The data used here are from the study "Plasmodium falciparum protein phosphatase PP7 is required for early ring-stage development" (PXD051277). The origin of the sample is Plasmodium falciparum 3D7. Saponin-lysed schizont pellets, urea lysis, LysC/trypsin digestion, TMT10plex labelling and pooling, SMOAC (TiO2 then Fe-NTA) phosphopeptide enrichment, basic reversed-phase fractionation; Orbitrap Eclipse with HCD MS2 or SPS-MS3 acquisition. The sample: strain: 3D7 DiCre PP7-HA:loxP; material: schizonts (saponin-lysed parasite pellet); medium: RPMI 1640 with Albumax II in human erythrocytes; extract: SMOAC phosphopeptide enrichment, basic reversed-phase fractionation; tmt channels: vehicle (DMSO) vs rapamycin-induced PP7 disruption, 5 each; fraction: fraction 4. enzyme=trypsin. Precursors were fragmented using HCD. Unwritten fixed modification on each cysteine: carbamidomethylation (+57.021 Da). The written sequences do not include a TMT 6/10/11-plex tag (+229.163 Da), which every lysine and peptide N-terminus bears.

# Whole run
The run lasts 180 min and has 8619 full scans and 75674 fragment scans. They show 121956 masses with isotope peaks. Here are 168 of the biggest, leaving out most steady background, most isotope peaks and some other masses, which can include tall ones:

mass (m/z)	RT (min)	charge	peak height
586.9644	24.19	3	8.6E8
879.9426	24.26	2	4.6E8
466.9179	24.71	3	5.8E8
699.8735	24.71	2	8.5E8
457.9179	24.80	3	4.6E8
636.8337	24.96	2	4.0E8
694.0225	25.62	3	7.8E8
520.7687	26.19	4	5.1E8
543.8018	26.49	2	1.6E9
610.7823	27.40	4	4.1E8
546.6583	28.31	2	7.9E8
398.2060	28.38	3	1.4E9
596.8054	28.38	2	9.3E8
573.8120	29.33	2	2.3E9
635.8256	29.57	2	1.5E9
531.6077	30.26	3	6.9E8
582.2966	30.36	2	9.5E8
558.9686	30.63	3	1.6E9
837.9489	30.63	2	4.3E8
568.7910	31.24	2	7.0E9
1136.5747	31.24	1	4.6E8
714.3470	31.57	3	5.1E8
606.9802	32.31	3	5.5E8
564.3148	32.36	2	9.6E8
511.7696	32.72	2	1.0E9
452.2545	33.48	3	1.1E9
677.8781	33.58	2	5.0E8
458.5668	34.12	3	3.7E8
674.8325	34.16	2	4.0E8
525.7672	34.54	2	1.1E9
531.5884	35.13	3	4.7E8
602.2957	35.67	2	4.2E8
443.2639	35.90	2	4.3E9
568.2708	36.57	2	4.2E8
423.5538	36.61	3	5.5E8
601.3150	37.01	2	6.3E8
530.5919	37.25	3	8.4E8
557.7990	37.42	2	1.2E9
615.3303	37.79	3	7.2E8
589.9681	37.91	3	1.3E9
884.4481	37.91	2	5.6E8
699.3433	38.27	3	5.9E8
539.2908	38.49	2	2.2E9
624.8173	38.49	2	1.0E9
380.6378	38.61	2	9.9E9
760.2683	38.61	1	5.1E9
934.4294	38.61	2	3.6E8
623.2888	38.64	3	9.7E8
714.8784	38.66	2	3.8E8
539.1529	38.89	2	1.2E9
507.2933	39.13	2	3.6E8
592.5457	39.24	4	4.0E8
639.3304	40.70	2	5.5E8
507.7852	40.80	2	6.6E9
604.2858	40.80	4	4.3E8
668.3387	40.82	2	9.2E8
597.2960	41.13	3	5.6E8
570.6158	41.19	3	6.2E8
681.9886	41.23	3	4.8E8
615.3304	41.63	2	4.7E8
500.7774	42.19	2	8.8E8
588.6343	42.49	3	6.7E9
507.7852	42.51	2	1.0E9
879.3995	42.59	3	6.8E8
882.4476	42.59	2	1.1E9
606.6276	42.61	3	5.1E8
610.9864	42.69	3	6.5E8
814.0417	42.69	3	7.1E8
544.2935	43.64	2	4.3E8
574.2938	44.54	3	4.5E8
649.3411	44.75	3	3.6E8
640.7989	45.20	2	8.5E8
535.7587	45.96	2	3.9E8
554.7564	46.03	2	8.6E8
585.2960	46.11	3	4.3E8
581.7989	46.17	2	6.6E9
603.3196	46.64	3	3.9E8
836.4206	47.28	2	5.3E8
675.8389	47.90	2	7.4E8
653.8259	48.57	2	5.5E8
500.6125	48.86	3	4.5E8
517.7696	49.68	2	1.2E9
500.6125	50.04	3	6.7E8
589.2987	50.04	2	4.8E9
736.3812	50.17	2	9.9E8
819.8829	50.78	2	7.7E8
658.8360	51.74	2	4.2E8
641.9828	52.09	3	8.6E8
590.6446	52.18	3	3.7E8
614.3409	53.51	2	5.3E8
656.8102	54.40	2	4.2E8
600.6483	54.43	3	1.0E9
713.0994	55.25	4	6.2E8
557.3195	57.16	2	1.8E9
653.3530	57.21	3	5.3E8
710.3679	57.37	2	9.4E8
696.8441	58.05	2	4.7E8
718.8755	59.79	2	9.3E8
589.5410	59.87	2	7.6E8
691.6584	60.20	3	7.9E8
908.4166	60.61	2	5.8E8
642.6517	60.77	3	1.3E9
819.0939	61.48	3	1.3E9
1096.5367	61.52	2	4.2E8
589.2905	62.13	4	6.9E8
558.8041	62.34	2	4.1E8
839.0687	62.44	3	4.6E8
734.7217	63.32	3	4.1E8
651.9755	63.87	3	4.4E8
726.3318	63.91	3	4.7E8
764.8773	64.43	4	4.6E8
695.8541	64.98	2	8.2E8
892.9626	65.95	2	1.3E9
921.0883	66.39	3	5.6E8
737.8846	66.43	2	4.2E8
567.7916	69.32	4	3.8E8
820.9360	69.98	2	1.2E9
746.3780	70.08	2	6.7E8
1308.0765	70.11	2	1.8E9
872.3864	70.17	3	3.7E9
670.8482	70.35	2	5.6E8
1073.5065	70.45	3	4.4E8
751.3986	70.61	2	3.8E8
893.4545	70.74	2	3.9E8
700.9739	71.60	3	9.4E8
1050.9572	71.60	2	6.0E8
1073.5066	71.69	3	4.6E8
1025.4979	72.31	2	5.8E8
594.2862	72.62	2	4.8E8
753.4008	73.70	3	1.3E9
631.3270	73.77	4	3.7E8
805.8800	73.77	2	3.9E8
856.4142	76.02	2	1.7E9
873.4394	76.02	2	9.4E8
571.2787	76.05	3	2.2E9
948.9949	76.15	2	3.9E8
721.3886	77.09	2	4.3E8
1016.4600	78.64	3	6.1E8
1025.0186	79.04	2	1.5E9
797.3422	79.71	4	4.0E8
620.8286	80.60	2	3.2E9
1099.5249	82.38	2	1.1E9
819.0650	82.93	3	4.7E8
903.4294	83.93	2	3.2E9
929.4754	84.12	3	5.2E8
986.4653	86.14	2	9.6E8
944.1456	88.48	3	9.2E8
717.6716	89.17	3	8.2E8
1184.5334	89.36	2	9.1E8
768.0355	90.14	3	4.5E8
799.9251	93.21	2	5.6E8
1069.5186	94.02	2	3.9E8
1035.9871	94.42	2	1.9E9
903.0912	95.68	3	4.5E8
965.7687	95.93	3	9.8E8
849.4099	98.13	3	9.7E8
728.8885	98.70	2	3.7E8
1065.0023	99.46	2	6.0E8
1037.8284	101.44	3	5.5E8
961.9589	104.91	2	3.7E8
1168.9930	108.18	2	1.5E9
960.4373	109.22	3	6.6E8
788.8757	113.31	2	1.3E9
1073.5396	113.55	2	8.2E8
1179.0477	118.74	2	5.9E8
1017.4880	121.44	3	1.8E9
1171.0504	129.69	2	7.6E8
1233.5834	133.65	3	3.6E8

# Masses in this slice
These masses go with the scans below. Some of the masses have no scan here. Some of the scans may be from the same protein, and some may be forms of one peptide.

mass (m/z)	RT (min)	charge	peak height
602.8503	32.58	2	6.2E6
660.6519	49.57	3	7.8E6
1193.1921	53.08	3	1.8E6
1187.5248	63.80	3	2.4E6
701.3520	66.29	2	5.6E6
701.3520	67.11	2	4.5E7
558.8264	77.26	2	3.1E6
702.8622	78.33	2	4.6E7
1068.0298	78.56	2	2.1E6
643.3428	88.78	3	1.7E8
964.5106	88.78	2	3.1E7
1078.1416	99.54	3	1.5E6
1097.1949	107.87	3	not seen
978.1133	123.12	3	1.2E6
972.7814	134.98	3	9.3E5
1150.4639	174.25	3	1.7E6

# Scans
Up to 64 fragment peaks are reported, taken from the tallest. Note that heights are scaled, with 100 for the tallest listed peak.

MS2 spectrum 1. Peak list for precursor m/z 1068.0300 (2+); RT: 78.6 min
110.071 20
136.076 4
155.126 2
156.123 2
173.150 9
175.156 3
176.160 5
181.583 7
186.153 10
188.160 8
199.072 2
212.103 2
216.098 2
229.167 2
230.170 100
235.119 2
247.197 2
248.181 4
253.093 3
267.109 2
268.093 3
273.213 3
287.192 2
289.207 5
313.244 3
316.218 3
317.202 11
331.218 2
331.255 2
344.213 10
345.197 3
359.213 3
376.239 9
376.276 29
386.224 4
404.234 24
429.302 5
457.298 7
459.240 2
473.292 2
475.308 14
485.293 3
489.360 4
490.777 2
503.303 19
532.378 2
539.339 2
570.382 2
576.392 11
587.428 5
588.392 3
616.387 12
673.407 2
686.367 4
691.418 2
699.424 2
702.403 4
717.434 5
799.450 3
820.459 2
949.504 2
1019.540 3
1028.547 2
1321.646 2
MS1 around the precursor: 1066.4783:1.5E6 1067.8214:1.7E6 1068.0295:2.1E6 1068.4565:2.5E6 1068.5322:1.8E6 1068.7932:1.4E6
Annotation: 230.17: cleaved tag; 289.21: a1; 317.20: b1; 376.24: a2; 376.28: y1; 386.22: b2-H2O; 404.23: b2; 475.31: a3; 485.29: b3-H2O; 489.36: y2; 503.30: b3; 576.39: y3; 588.39: a4; 616.39: b4; 673.41: y4-H2O; 691.42: y4; 699.42: b5-H2O; 717.43: b5; 820.46: y5; 949.50: y6
Suggested sequence: SSVLTSQSS[+79.9663]EEDSLK, 0.50; or SSVLTS[+79.9663]QSSEEDSLK, 0.30; or SSVLTSQS[+79.9663]SEEDSLK, 0.20
Source protein: Uncharacterized protein (PF3D7_1108100, Q8IIS1)

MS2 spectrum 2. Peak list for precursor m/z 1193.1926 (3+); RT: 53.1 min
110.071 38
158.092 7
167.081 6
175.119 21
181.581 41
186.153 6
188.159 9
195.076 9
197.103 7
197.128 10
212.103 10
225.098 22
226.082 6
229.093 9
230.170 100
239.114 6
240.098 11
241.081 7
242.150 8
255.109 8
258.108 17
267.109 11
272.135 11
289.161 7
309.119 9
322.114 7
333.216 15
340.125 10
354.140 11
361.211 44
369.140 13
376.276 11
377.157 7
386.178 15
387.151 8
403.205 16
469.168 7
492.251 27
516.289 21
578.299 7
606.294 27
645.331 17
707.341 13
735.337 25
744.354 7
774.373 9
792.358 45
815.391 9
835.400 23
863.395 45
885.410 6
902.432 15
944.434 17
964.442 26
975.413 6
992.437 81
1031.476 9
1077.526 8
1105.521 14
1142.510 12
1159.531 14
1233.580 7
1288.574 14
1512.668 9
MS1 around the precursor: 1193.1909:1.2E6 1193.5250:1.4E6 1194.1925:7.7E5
Annotation: 110.07: H immonium; 158.09: y1-NH3; 175.12: y1; 197.10: int. SH-CO; 225.10: int. SH; 229.09: int. NN; 230.17: cleaved tag; 239.11: int. HE-CO; 240.10: int. EQ-H2O; 242.15: int. IQ; 258.11: int. EQ; 267.11: int. HE; 272.14: y2-NH3; 289.16: y2; 322.11: int. DSH-H2O; 333.22: a1; 340.13: int. DSH; 354.14: int. SHE; 361.21: b1; 369.14: int. EQE-H2O; 386.18: y3-NH3; 387.15: int. EQE; 403.21: y3; 469.17: int. DSHE; 492.25: b2; 516.29: y4; 578.30: a3; 606.29: b3; 645.33: y5; 707.34: a4; 735.34: b4; 774.37: y6; 792.36: b5; 835.40: a6; 863.40: b6; 885.41: y7-NH3; 902.43: y7; 964.44: a7; 975.41: b7-NH3; 992.44: b7; 1031.48: y8; 1077.53: a8; 1105.52: b8; 1142.51: y9-NH3; 1159.53: y9; 1233.58: b9; 1288.57: y10; 1512.67: y12
Suggested sequence: MMNEGAEIQM[+15.9949]NQGGNVDSHEQEQEEINNR with an M+1 precursor, 0.95
Source protein: Polyadenylate-binding protein 2, putative (PF3D7_0923900, Q8I2R8)

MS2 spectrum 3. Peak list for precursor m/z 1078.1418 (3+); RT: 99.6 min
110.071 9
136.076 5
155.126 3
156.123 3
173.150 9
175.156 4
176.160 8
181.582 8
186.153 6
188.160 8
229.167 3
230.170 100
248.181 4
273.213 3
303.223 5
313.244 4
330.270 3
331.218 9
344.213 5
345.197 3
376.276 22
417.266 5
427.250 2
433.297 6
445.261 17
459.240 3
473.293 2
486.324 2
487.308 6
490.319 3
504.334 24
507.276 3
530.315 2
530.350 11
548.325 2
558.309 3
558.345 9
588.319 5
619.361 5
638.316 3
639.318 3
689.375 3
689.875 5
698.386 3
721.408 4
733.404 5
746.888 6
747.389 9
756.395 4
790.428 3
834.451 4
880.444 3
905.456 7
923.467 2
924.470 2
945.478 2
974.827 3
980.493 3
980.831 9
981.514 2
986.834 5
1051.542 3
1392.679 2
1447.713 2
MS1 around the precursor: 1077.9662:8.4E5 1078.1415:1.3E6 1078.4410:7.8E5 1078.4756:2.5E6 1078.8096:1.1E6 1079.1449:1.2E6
Annotation: nothing assigned
Suggested sequence: no peptide assigned

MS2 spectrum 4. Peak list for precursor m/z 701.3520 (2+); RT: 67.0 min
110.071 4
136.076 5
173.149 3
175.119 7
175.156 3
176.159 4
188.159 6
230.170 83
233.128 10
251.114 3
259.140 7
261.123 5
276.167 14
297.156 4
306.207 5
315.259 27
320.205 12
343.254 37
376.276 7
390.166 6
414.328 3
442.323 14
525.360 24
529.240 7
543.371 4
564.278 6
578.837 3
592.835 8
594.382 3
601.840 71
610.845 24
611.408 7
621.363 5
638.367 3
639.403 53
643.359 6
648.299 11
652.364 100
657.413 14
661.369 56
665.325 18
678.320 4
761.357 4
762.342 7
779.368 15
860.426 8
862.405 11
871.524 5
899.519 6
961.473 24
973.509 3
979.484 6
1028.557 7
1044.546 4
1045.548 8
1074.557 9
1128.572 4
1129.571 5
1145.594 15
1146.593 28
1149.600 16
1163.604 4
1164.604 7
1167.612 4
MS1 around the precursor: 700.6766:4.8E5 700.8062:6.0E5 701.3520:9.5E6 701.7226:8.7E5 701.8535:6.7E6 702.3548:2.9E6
Annotation: 136.08: Y immonium; 230.17: cleaved tag; 233.13: int. PY-CO; 259.14: y2-NH3; 261.12: int. PY; 276.17: y2; 315.26: a1; 343.25: b1; 390.17: int. PYE; 414.33: a2; 442.32: b2; 525.36: b3-H3PO4; 592.84: b8-H3PO4++; 639.40: b4-H3PO4; 648.30: y5-NH3; 652.36: parent-H3PO4++; 665.33: y5; 761.36: y6-H2O; 762.34: y6-NH3; 779.37: y6; 862.41: y7-H3PO4; 899.52: b6-H3PO4; 961.47: y8-H3PO4; 979.48: b6-H2O; 1028.56: b7-H3PO4
Suggested sequence: IVT[+79.9663]NPYERT, 0.99
Source protein: Polyadenylate-binding protein 2, putative (PF3D7_0923900, Q8I2R8)

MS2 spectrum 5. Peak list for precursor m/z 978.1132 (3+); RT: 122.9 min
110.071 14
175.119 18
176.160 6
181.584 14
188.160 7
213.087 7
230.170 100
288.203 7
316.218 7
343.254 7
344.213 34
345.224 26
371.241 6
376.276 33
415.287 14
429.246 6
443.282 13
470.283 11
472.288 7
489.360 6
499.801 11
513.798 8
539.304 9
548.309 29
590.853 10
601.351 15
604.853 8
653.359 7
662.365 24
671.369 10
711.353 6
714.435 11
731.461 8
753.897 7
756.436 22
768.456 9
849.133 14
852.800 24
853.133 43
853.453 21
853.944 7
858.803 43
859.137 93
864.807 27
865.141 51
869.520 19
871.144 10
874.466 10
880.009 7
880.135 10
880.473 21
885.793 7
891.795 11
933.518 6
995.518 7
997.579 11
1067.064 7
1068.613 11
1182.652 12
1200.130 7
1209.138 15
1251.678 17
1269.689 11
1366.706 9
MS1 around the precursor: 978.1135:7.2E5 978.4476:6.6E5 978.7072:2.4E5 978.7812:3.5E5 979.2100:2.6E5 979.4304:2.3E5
Annotation: 175.12: y1; 230.17: cleaved tag; 288.20: y2; 316.22: a1; 344.21: b1; 371.24: y3-CH4SO; 415.29: a2; 443.28: b2; 470.28: b7-H3PO4++; 472.29: y4-CH4SO; 513.80: b8-H3PO4++; 601.35: b4; 711.35: b11-H3PO4++; 714.44: b5; 756.44: y7-CH4SO; 869.52: y8-CH4SO; 933.52: y8; 997.58: y9-CH4SO; 1068.61: y10-CH4SO; 1182.65: y11-CH4SO
Suggested sequence: NVGTLS[+79.9663]RSS[+79.9663]IDS[+79.9663]NAQLGNITM[+15.9949]LR, 0.55; or NVGTLS[+79.9663]RS[+79.9663]SIDS[+79.9663]NAQLGNITM[+15.9949]LR, 0.15; or NVGTLSRS[+79.9663]S[+79.9663]IDS[+79.9663]NAQLGNITM[+15.9949]LR, 0.10; or other, 0.20
Source protein: Bromodomain protein 1 (PF3D7_1033700, Q8IJ72), if the peptide is right

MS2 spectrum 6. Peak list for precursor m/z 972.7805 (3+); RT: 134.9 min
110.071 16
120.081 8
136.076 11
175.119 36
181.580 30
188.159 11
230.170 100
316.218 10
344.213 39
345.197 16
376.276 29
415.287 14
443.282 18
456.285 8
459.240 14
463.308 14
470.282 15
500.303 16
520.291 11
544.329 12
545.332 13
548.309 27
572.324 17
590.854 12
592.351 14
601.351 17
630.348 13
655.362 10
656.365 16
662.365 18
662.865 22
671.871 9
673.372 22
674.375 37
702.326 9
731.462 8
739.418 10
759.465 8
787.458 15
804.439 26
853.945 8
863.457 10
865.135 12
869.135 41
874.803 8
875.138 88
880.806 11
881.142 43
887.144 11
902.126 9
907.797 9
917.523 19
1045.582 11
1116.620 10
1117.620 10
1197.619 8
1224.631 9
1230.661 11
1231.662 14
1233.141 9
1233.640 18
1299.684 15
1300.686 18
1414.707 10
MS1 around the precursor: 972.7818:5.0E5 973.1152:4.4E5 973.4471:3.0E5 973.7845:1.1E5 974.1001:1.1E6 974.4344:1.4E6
Annotation: 175.12: y1; 230.17: cleaved tag; 316.22: a1; 344.21: b1; 415.29: a2; 443.28: b2; 470.28: b7-H3PO4++; 500.30: b3; 520.29: y4; 601.35: b4; 804.44: y7; 917.52: y8; 1045.58: y9; 1116.62: y10; 1117.62: y10 isotope; 1230.66: y11; 1231.66: y11 isotope; 1299.68: y12-H3PO4; 1300.69: y12-H3PO4 isotope; 1414.71: y13-H3PO4
Suggested sequence: NVGTLS[+79.9663]RS[+79.9663]SIDS[+79.9663]NAQLGNITMLR, 0.50; or NVGTLS[+79.9663]RSS[+79.9663]IDS[+79.9663]NAQLGNITMLR, 0.40
Source protein: Bromodomain protein 1 (PF3D7_1033700, Q8IJ72)

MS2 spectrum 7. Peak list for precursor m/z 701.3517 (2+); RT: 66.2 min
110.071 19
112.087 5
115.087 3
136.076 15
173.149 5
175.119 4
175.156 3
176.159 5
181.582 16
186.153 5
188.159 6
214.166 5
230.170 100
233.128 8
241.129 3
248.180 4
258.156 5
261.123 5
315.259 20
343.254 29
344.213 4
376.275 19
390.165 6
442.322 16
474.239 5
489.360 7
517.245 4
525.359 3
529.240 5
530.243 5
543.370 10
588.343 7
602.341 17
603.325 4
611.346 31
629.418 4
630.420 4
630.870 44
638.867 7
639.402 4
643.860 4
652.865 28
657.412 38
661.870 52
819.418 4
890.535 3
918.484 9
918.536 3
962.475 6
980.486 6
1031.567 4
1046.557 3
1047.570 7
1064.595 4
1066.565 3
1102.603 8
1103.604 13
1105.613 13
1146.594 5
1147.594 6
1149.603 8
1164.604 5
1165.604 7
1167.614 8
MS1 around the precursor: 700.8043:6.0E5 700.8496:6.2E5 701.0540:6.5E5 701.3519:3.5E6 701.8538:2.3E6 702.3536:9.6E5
Annotation: 112.09: R-NH3 immonium; 136.08: Y immonium; 230.17: cleaved tag; 258.16: y2-H3PO4; 315.26: a1; 343.25: b1; 442.32: b2; 525.36: b3-H2O; 543.37: b3; 629.42: a4; 639.40: b4-H2O; 657.41: b4
Suggested sequence: IVTNPYERT[+79.9663], 0.65; or IVTNPY[+79.9663]ERT, 0.35
Source protein: Polyadenylate-binding protein 2, putative (PF3D7_0923900, Q8I2R8)

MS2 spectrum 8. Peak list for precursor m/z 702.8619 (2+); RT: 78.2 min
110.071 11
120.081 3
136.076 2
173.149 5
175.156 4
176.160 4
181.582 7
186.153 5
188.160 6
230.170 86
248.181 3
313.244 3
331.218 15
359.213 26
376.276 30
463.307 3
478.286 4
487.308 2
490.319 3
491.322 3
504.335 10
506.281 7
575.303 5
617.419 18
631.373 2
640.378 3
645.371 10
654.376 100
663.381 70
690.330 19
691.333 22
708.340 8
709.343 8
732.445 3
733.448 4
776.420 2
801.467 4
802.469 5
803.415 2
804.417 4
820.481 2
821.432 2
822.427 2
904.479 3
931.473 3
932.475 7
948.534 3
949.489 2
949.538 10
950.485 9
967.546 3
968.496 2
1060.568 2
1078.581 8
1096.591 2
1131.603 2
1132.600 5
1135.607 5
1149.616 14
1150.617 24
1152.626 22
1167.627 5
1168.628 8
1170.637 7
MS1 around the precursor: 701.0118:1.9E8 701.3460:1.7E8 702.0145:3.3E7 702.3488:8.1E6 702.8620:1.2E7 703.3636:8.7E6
Annotation: 120.08: F immonium; 230.17: cleaved tag; 331.22: a1; 359.21: b1; 376.28: y1; 478.29: a2; 487.31: y2-NH3; 504.34: y2; 506.28: b2; 575.30: b3-H3PO4; 617.42: y3; 690.33: b4-H3PO4; 732.45: y4; 801.47: y5-H3PO4; 803.42: b5-H3PO4; 931.47: b6-H3PO4; 948.53: y6-H3PO4
Suggested sequence: EFS[+79.9663]DLQK, 0.99
Source protein: Polyadenylate-binding protein 2, putative (PF3D7_0923900, Q8I2R8)

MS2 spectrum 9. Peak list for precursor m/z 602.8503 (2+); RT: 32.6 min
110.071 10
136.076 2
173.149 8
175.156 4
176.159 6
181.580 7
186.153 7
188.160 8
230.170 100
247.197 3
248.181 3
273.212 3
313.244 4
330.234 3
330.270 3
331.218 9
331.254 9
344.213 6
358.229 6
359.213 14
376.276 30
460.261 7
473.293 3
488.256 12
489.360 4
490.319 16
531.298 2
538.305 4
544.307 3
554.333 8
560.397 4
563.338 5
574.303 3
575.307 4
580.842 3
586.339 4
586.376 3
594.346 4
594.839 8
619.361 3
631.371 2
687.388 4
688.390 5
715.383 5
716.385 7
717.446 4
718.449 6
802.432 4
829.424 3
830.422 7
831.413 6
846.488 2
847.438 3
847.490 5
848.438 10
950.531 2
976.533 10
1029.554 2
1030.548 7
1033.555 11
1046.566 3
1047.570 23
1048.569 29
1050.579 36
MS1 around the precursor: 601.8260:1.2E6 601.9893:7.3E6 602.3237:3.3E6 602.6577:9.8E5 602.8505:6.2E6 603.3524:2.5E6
Annotation: 230.17: cleaved tag; 330.23: a2; 358.23: b2; 376.28: y1; 473.29: y2-NH3; 490.32: y2; 586.34: b4; 619.36: y3; 687.39: a5; 715.38: b5; 829.42: b6
Suggested sequence: GAIDENK, 0.35; or other, 0.65

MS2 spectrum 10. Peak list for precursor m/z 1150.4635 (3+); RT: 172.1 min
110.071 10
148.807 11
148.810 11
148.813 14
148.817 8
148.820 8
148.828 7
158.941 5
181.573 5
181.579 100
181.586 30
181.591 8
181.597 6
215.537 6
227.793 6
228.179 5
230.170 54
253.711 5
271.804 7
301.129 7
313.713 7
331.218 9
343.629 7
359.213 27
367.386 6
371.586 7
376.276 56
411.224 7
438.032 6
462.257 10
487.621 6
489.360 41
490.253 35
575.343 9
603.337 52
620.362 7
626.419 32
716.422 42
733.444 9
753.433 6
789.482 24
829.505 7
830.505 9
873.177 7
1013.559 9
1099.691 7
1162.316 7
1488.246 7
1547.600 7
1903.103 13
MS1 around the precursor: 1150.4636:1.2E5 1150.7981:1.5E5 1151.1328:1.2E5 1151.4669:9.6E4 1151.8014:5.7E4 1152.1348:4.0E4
Annotation: nothing assigned
Suggested sequence: no reliable match

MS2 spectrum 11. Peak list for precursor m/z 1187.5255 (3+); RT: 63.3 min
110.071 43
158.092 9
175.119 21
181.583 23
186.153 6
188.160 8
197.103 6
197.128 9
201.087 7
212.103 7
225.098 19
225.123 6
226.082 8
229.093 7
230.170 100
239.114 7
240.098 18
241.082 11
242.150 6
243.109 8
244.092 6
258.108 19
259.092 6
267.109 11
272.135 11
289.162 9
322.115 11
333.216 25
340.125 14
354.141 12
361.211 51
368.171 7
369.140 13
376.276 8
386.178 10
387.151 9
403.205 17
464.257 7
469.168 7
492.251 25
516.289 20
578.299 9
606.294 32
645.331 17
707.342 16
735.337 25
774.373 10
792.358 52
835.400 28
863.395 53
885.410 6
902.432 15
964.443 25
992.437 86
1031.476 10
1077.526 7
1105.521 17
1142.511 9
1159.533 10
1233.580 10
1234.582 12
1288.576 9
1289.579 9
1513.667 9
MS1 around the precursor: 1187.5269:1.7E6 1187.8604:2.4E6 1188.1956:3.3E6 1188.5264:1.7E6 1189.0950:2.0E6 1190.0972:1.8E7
Annotation: 110.07: H immonium; 158.09: y1-NH3; 175.12: y1; 197.10: int. SH-CO; 201.09: int. AE; 225.10: int. SH; 226.08: int. NE-H2O; 229.09: int. NN; 230.17: cleaved tag; 239.11: int. HE-CO; 240.10: int. EQ-H2O; 241.08: int. EE-H2O; 242.15: int. IQ; 243.11: int. NQ; 244.09: int. NE; 258.11: int. EQ; 259.09: int. EE; 267.11: int. HE; 272.14: y2-NH3; 289.16: y2; 322.12: int. DSH-H2O; 333.22: a1; 340.13: int. DSH; 354.14: int. SHE; 361.21: b1; 369.14: int. EQE-H2O; 386.18: y3-NH3; 387.15: int. EQE; 403.21: y3; 464.26: a2; 469.17: int. DSHE; 492.25: b2; 516.29: y4; 578.30: a3; 606.29: b3; 645.33: y5; 707.34: a4; 735.34: b4; 774.37: y6; 792.36: b5; 835.40: a6; 863.40: b6; 885.41: y7-NH3; 902.43: y7; 964.44: a7; 992.44: b7; 1031.48: y8; 1077.53: a8; 1105.52: b8; 1142.51: y9-NH3; 1159.53: y9; 1233.58: b9; 1234.58: b9 isotope; 1288.58: y10; 1289.58: y10 isotope
Suggested sequence: MMNEGAEIQMNQGGNVDSHEQEQEEINNR, 0.99
Source protein: Polyadenylate-binding protein 2, putative (PF3D7_0923900, Q8I2R8)

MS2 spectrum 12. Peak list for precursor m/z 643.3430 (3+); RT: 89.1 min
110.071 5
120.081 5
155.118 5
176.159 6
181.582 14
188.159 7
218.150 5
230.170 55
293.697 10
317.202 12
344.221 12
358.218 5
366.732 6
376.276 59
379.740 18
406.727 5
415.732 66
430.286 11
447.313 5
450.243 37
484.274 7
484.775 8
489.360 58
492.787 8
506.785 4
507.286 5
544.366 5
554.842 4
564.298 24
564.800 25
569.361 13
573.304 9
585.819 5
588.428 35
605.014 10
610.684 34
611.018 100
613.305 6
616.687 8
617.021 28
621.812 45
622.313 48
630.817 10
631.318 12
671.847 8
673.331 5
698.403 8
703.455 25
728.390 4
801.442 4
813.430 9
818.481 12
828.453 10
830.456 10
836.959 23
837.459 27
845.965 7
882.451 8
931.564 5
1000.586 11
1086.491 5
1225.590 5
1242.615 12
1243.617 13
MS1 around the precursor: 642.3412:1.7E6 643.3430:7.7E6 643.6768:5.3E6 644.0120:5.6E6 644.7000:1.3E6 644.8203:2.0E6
Annotation: 230.17: cleaved tag; 293.70: b3++; 317.20: b1; 358.22: b4++; 376.28: y1; 406.73: b5-H2O++; 415.73: b5++; 430.29: b2; 450.24: b6-H3PO4++; 489.36: y2; 506.79: b7-H3PO4++; 507.29: b7-H3PO4++ isotope; 564.30: b8-H3PO4++; 564.80: b8-H3PO4++ isotope; 569.36: b3-NH3; 588.43: y3; 610.68: parent-H3PO4+++; 621.81: b9-H3PO4++; 622.31: b9-H3PO4++ isotope; 698.40: b4-NH3; 703.46: y4; 813.43: b5-NH3; 818.48: y5; 830.46: b5; 931.56: y6; 1000.59: y7-H3PO4; 1242.62: b9-H3PO4; 1243.62: b9-H3PO4 isotope
Suggested sequence: SIREDS[+79.9663]LDDVLK, 0.99
Source protein: Bromodomain protein 1 (PF3D7_1033700, Q8IJ72)

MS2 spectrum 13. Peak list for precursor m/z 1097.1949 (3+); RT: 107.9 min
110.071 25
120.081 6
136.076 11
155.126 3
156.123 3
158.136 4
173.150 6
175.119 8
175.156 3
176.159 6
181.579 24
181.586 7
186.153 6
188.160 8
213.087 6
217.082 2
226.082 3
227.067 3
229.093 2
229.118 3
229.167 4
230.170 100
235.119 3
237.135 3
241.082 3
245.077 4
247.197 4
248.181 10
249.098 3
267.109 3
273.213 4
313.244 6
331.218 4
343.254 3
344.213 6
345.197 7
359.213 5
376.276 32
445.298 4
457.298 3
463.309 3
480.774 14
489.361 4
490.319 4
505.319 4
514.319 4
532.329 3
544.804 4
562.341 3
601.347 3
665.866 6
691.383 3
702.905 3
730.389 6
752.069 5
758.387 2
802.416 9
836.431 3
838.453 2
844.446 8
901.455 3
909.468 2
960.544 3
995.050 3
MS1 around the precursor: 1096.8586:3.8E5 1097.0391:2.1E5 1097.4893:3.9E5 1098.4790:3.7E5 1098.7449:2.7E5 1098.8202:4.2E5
Annotation: 230.17: cleaved tag; 331.22: a1; 359.21: b1; 376.28: y1; 445.30: y2-H2O; 463.31: y2; 480.77: b4++; 532.33: y3-H3PO4; 544.80: b5++; 601.35: b6++; 665.87: b7++; 730.39: b8++; 844.45: b10++; 960.54: b4
Suggested sequence: EKEDQIEEIDELENNQEDS[+79.9663]SK with an M+1 precursor, 0.75; or EKEDQIEEIDELENNQEDSS[+79.9663]K with an M+1 precursor, 0.15
Source protein: Bromodomain protein 1 (PF3D7_1033700, Q8IJ72)

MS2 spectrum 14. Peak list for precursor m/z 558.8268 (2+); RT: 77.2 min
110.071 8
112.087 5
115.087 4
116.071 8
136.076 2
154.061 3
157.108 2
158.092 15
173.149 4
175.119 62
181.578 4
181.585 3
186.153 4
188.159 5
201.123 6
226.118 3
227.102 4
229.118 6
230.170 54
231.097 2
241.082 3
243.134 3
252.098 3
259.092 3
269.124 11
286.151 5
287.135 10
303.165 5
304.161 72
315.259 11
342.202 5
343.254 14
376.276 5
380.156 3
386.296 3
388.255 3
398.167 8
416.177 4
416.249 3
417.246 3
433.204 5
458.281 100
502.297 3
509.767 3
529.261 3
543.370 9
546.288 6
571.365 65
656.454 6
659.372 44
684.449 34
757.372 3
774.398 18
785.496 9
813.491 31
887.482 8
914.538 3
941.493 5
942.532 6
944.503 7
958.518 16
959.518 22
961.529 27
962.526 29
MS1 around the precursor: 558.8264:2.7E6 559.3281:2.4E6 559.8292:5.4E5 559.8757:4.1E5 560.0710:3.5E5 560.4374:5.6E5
Annotation: 112.09: R-NH3 immonium; 157.11: y1-H2O; 158.09: y1-NH3; 175.12: y1; 201.12: int. DI-CO; 229.12: int. DI; 230.17: cleaved tag; 231.10: int. EE-CO; 241.08: int. EE-H2O; 243.13: int. IE; 259.09: int. EE; 286.15: y2-H2O; 287.14: y2-NH3; 304.16: y2; 315.26: a1; 342.20: int. DII; 343.25: b1; 416.18: y3-NH3; 433.20: y3; 458.28: b2; 529.26: y4-NH3; 543.37: a3; 546.29: y4; 571.37: b3; 656.45: a4; 659.37: y5; 684.45: b4; 757.37: y6-NH3; 774.40: y6; 785.50: a5; 813.49: b5; 914.54: a6; 942.53: b6
Suggested sequence: LDIIEER, 0.99
Source protein: 40S ribosomal protein S4 (PF3D7_1105400, Q8IIU8)

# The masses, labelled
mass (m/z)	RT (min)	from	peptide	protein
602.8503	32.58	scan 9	GAIDENK (only a guess)	-
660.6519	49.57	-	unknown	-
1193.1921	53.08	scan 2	MMNEGAEIQM[+15.9949]NQGGNVDSHEQEQEEINNR with an M+1 precursor	Polyadenylate-binding protein 2, putative (Q8I2R8)
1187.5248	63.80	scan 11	MMNEGAEIQMNQGGNVDSHEQEQEEINNR	Polyadenylate-binding protein 2, putative (Q8I2R8)
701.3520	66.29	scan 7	IVTNPYERT[+79.9663] (site uncertain)	Polyadenylate-binding protein 2, putative (Q8I2R8)
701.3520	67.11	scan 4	IVT[+79.9663]NPYERT	Polyadenylate-binding protein 2, putative (Q8I2R8)
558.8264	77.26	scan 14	LDIIEER	40S ribosomal protein S4 (Q8IIU8)
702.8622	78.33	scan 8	EFS[+79.9663]DLQK	Polyadenylate-binding protein 2, putative (Q8I2R8)
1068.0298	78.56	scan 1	SSVLTSQSS[+79.9663]EEDSLK (site uncertain)	Uncharacterized protein (Q8IIS1)
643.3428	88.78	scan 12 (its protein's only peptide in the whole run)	SIREDS[+79.9663]LDDVLK	Bromodomain protein 1 (Q8IJ72) (rests on one peptide)
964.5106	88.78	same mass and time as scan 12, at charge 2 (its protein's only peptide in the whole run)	SIREDS[+79.9663]LDDVLK	Bromodomain protein 1 (Q8IJ72) (rests on one peptide)
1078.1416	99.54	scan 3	unknown	-
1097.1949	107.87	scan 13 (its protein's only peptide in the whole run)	EKEDQIEEIDELENNQEDS[+79.9663]SK with an M+1 precursor (site uncertain)	Bromodomain protein 1 (Q8IJ72) (rests on one peptide)
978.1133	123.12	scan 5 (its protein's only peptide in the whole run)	NVGTLS[+79.9663]RSS[+79.9663]IDS[+79.9663]NAQLGNITM[+15.9949]LR (uncertain)	Bromodomain protein 1 (Q8IJ72), if the peptide is right (rests on one peptide)
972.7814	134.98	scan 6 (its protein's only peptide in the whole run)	NVGTLS[+79.9663]RS[+79.9663]SIDS[+79.9663]NAQLGNITMLR (site uncertain)	Bromodomain protein 1 (Q8IJ72) (rests on one peptide)
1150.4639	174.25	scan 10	unknown	-

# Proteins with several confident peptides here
- Scans 2, 4, 7, 8 and 11: 3 peptides of Polyadenylate-binding protein 2, putative (PF3D7_0923900, Q8I2R8). These scans cover residues 34-40, 43-71 and 194-202 of its 202 residues.
- Scans 6, 12 and 13: 3 peptides of Bromodomain protein 1 (PF3D7_1033700, Q8IJ72). These scans cover residues 14-25, 213-235 and 466-486 of its 488 residues. Scan 5 may belong here too.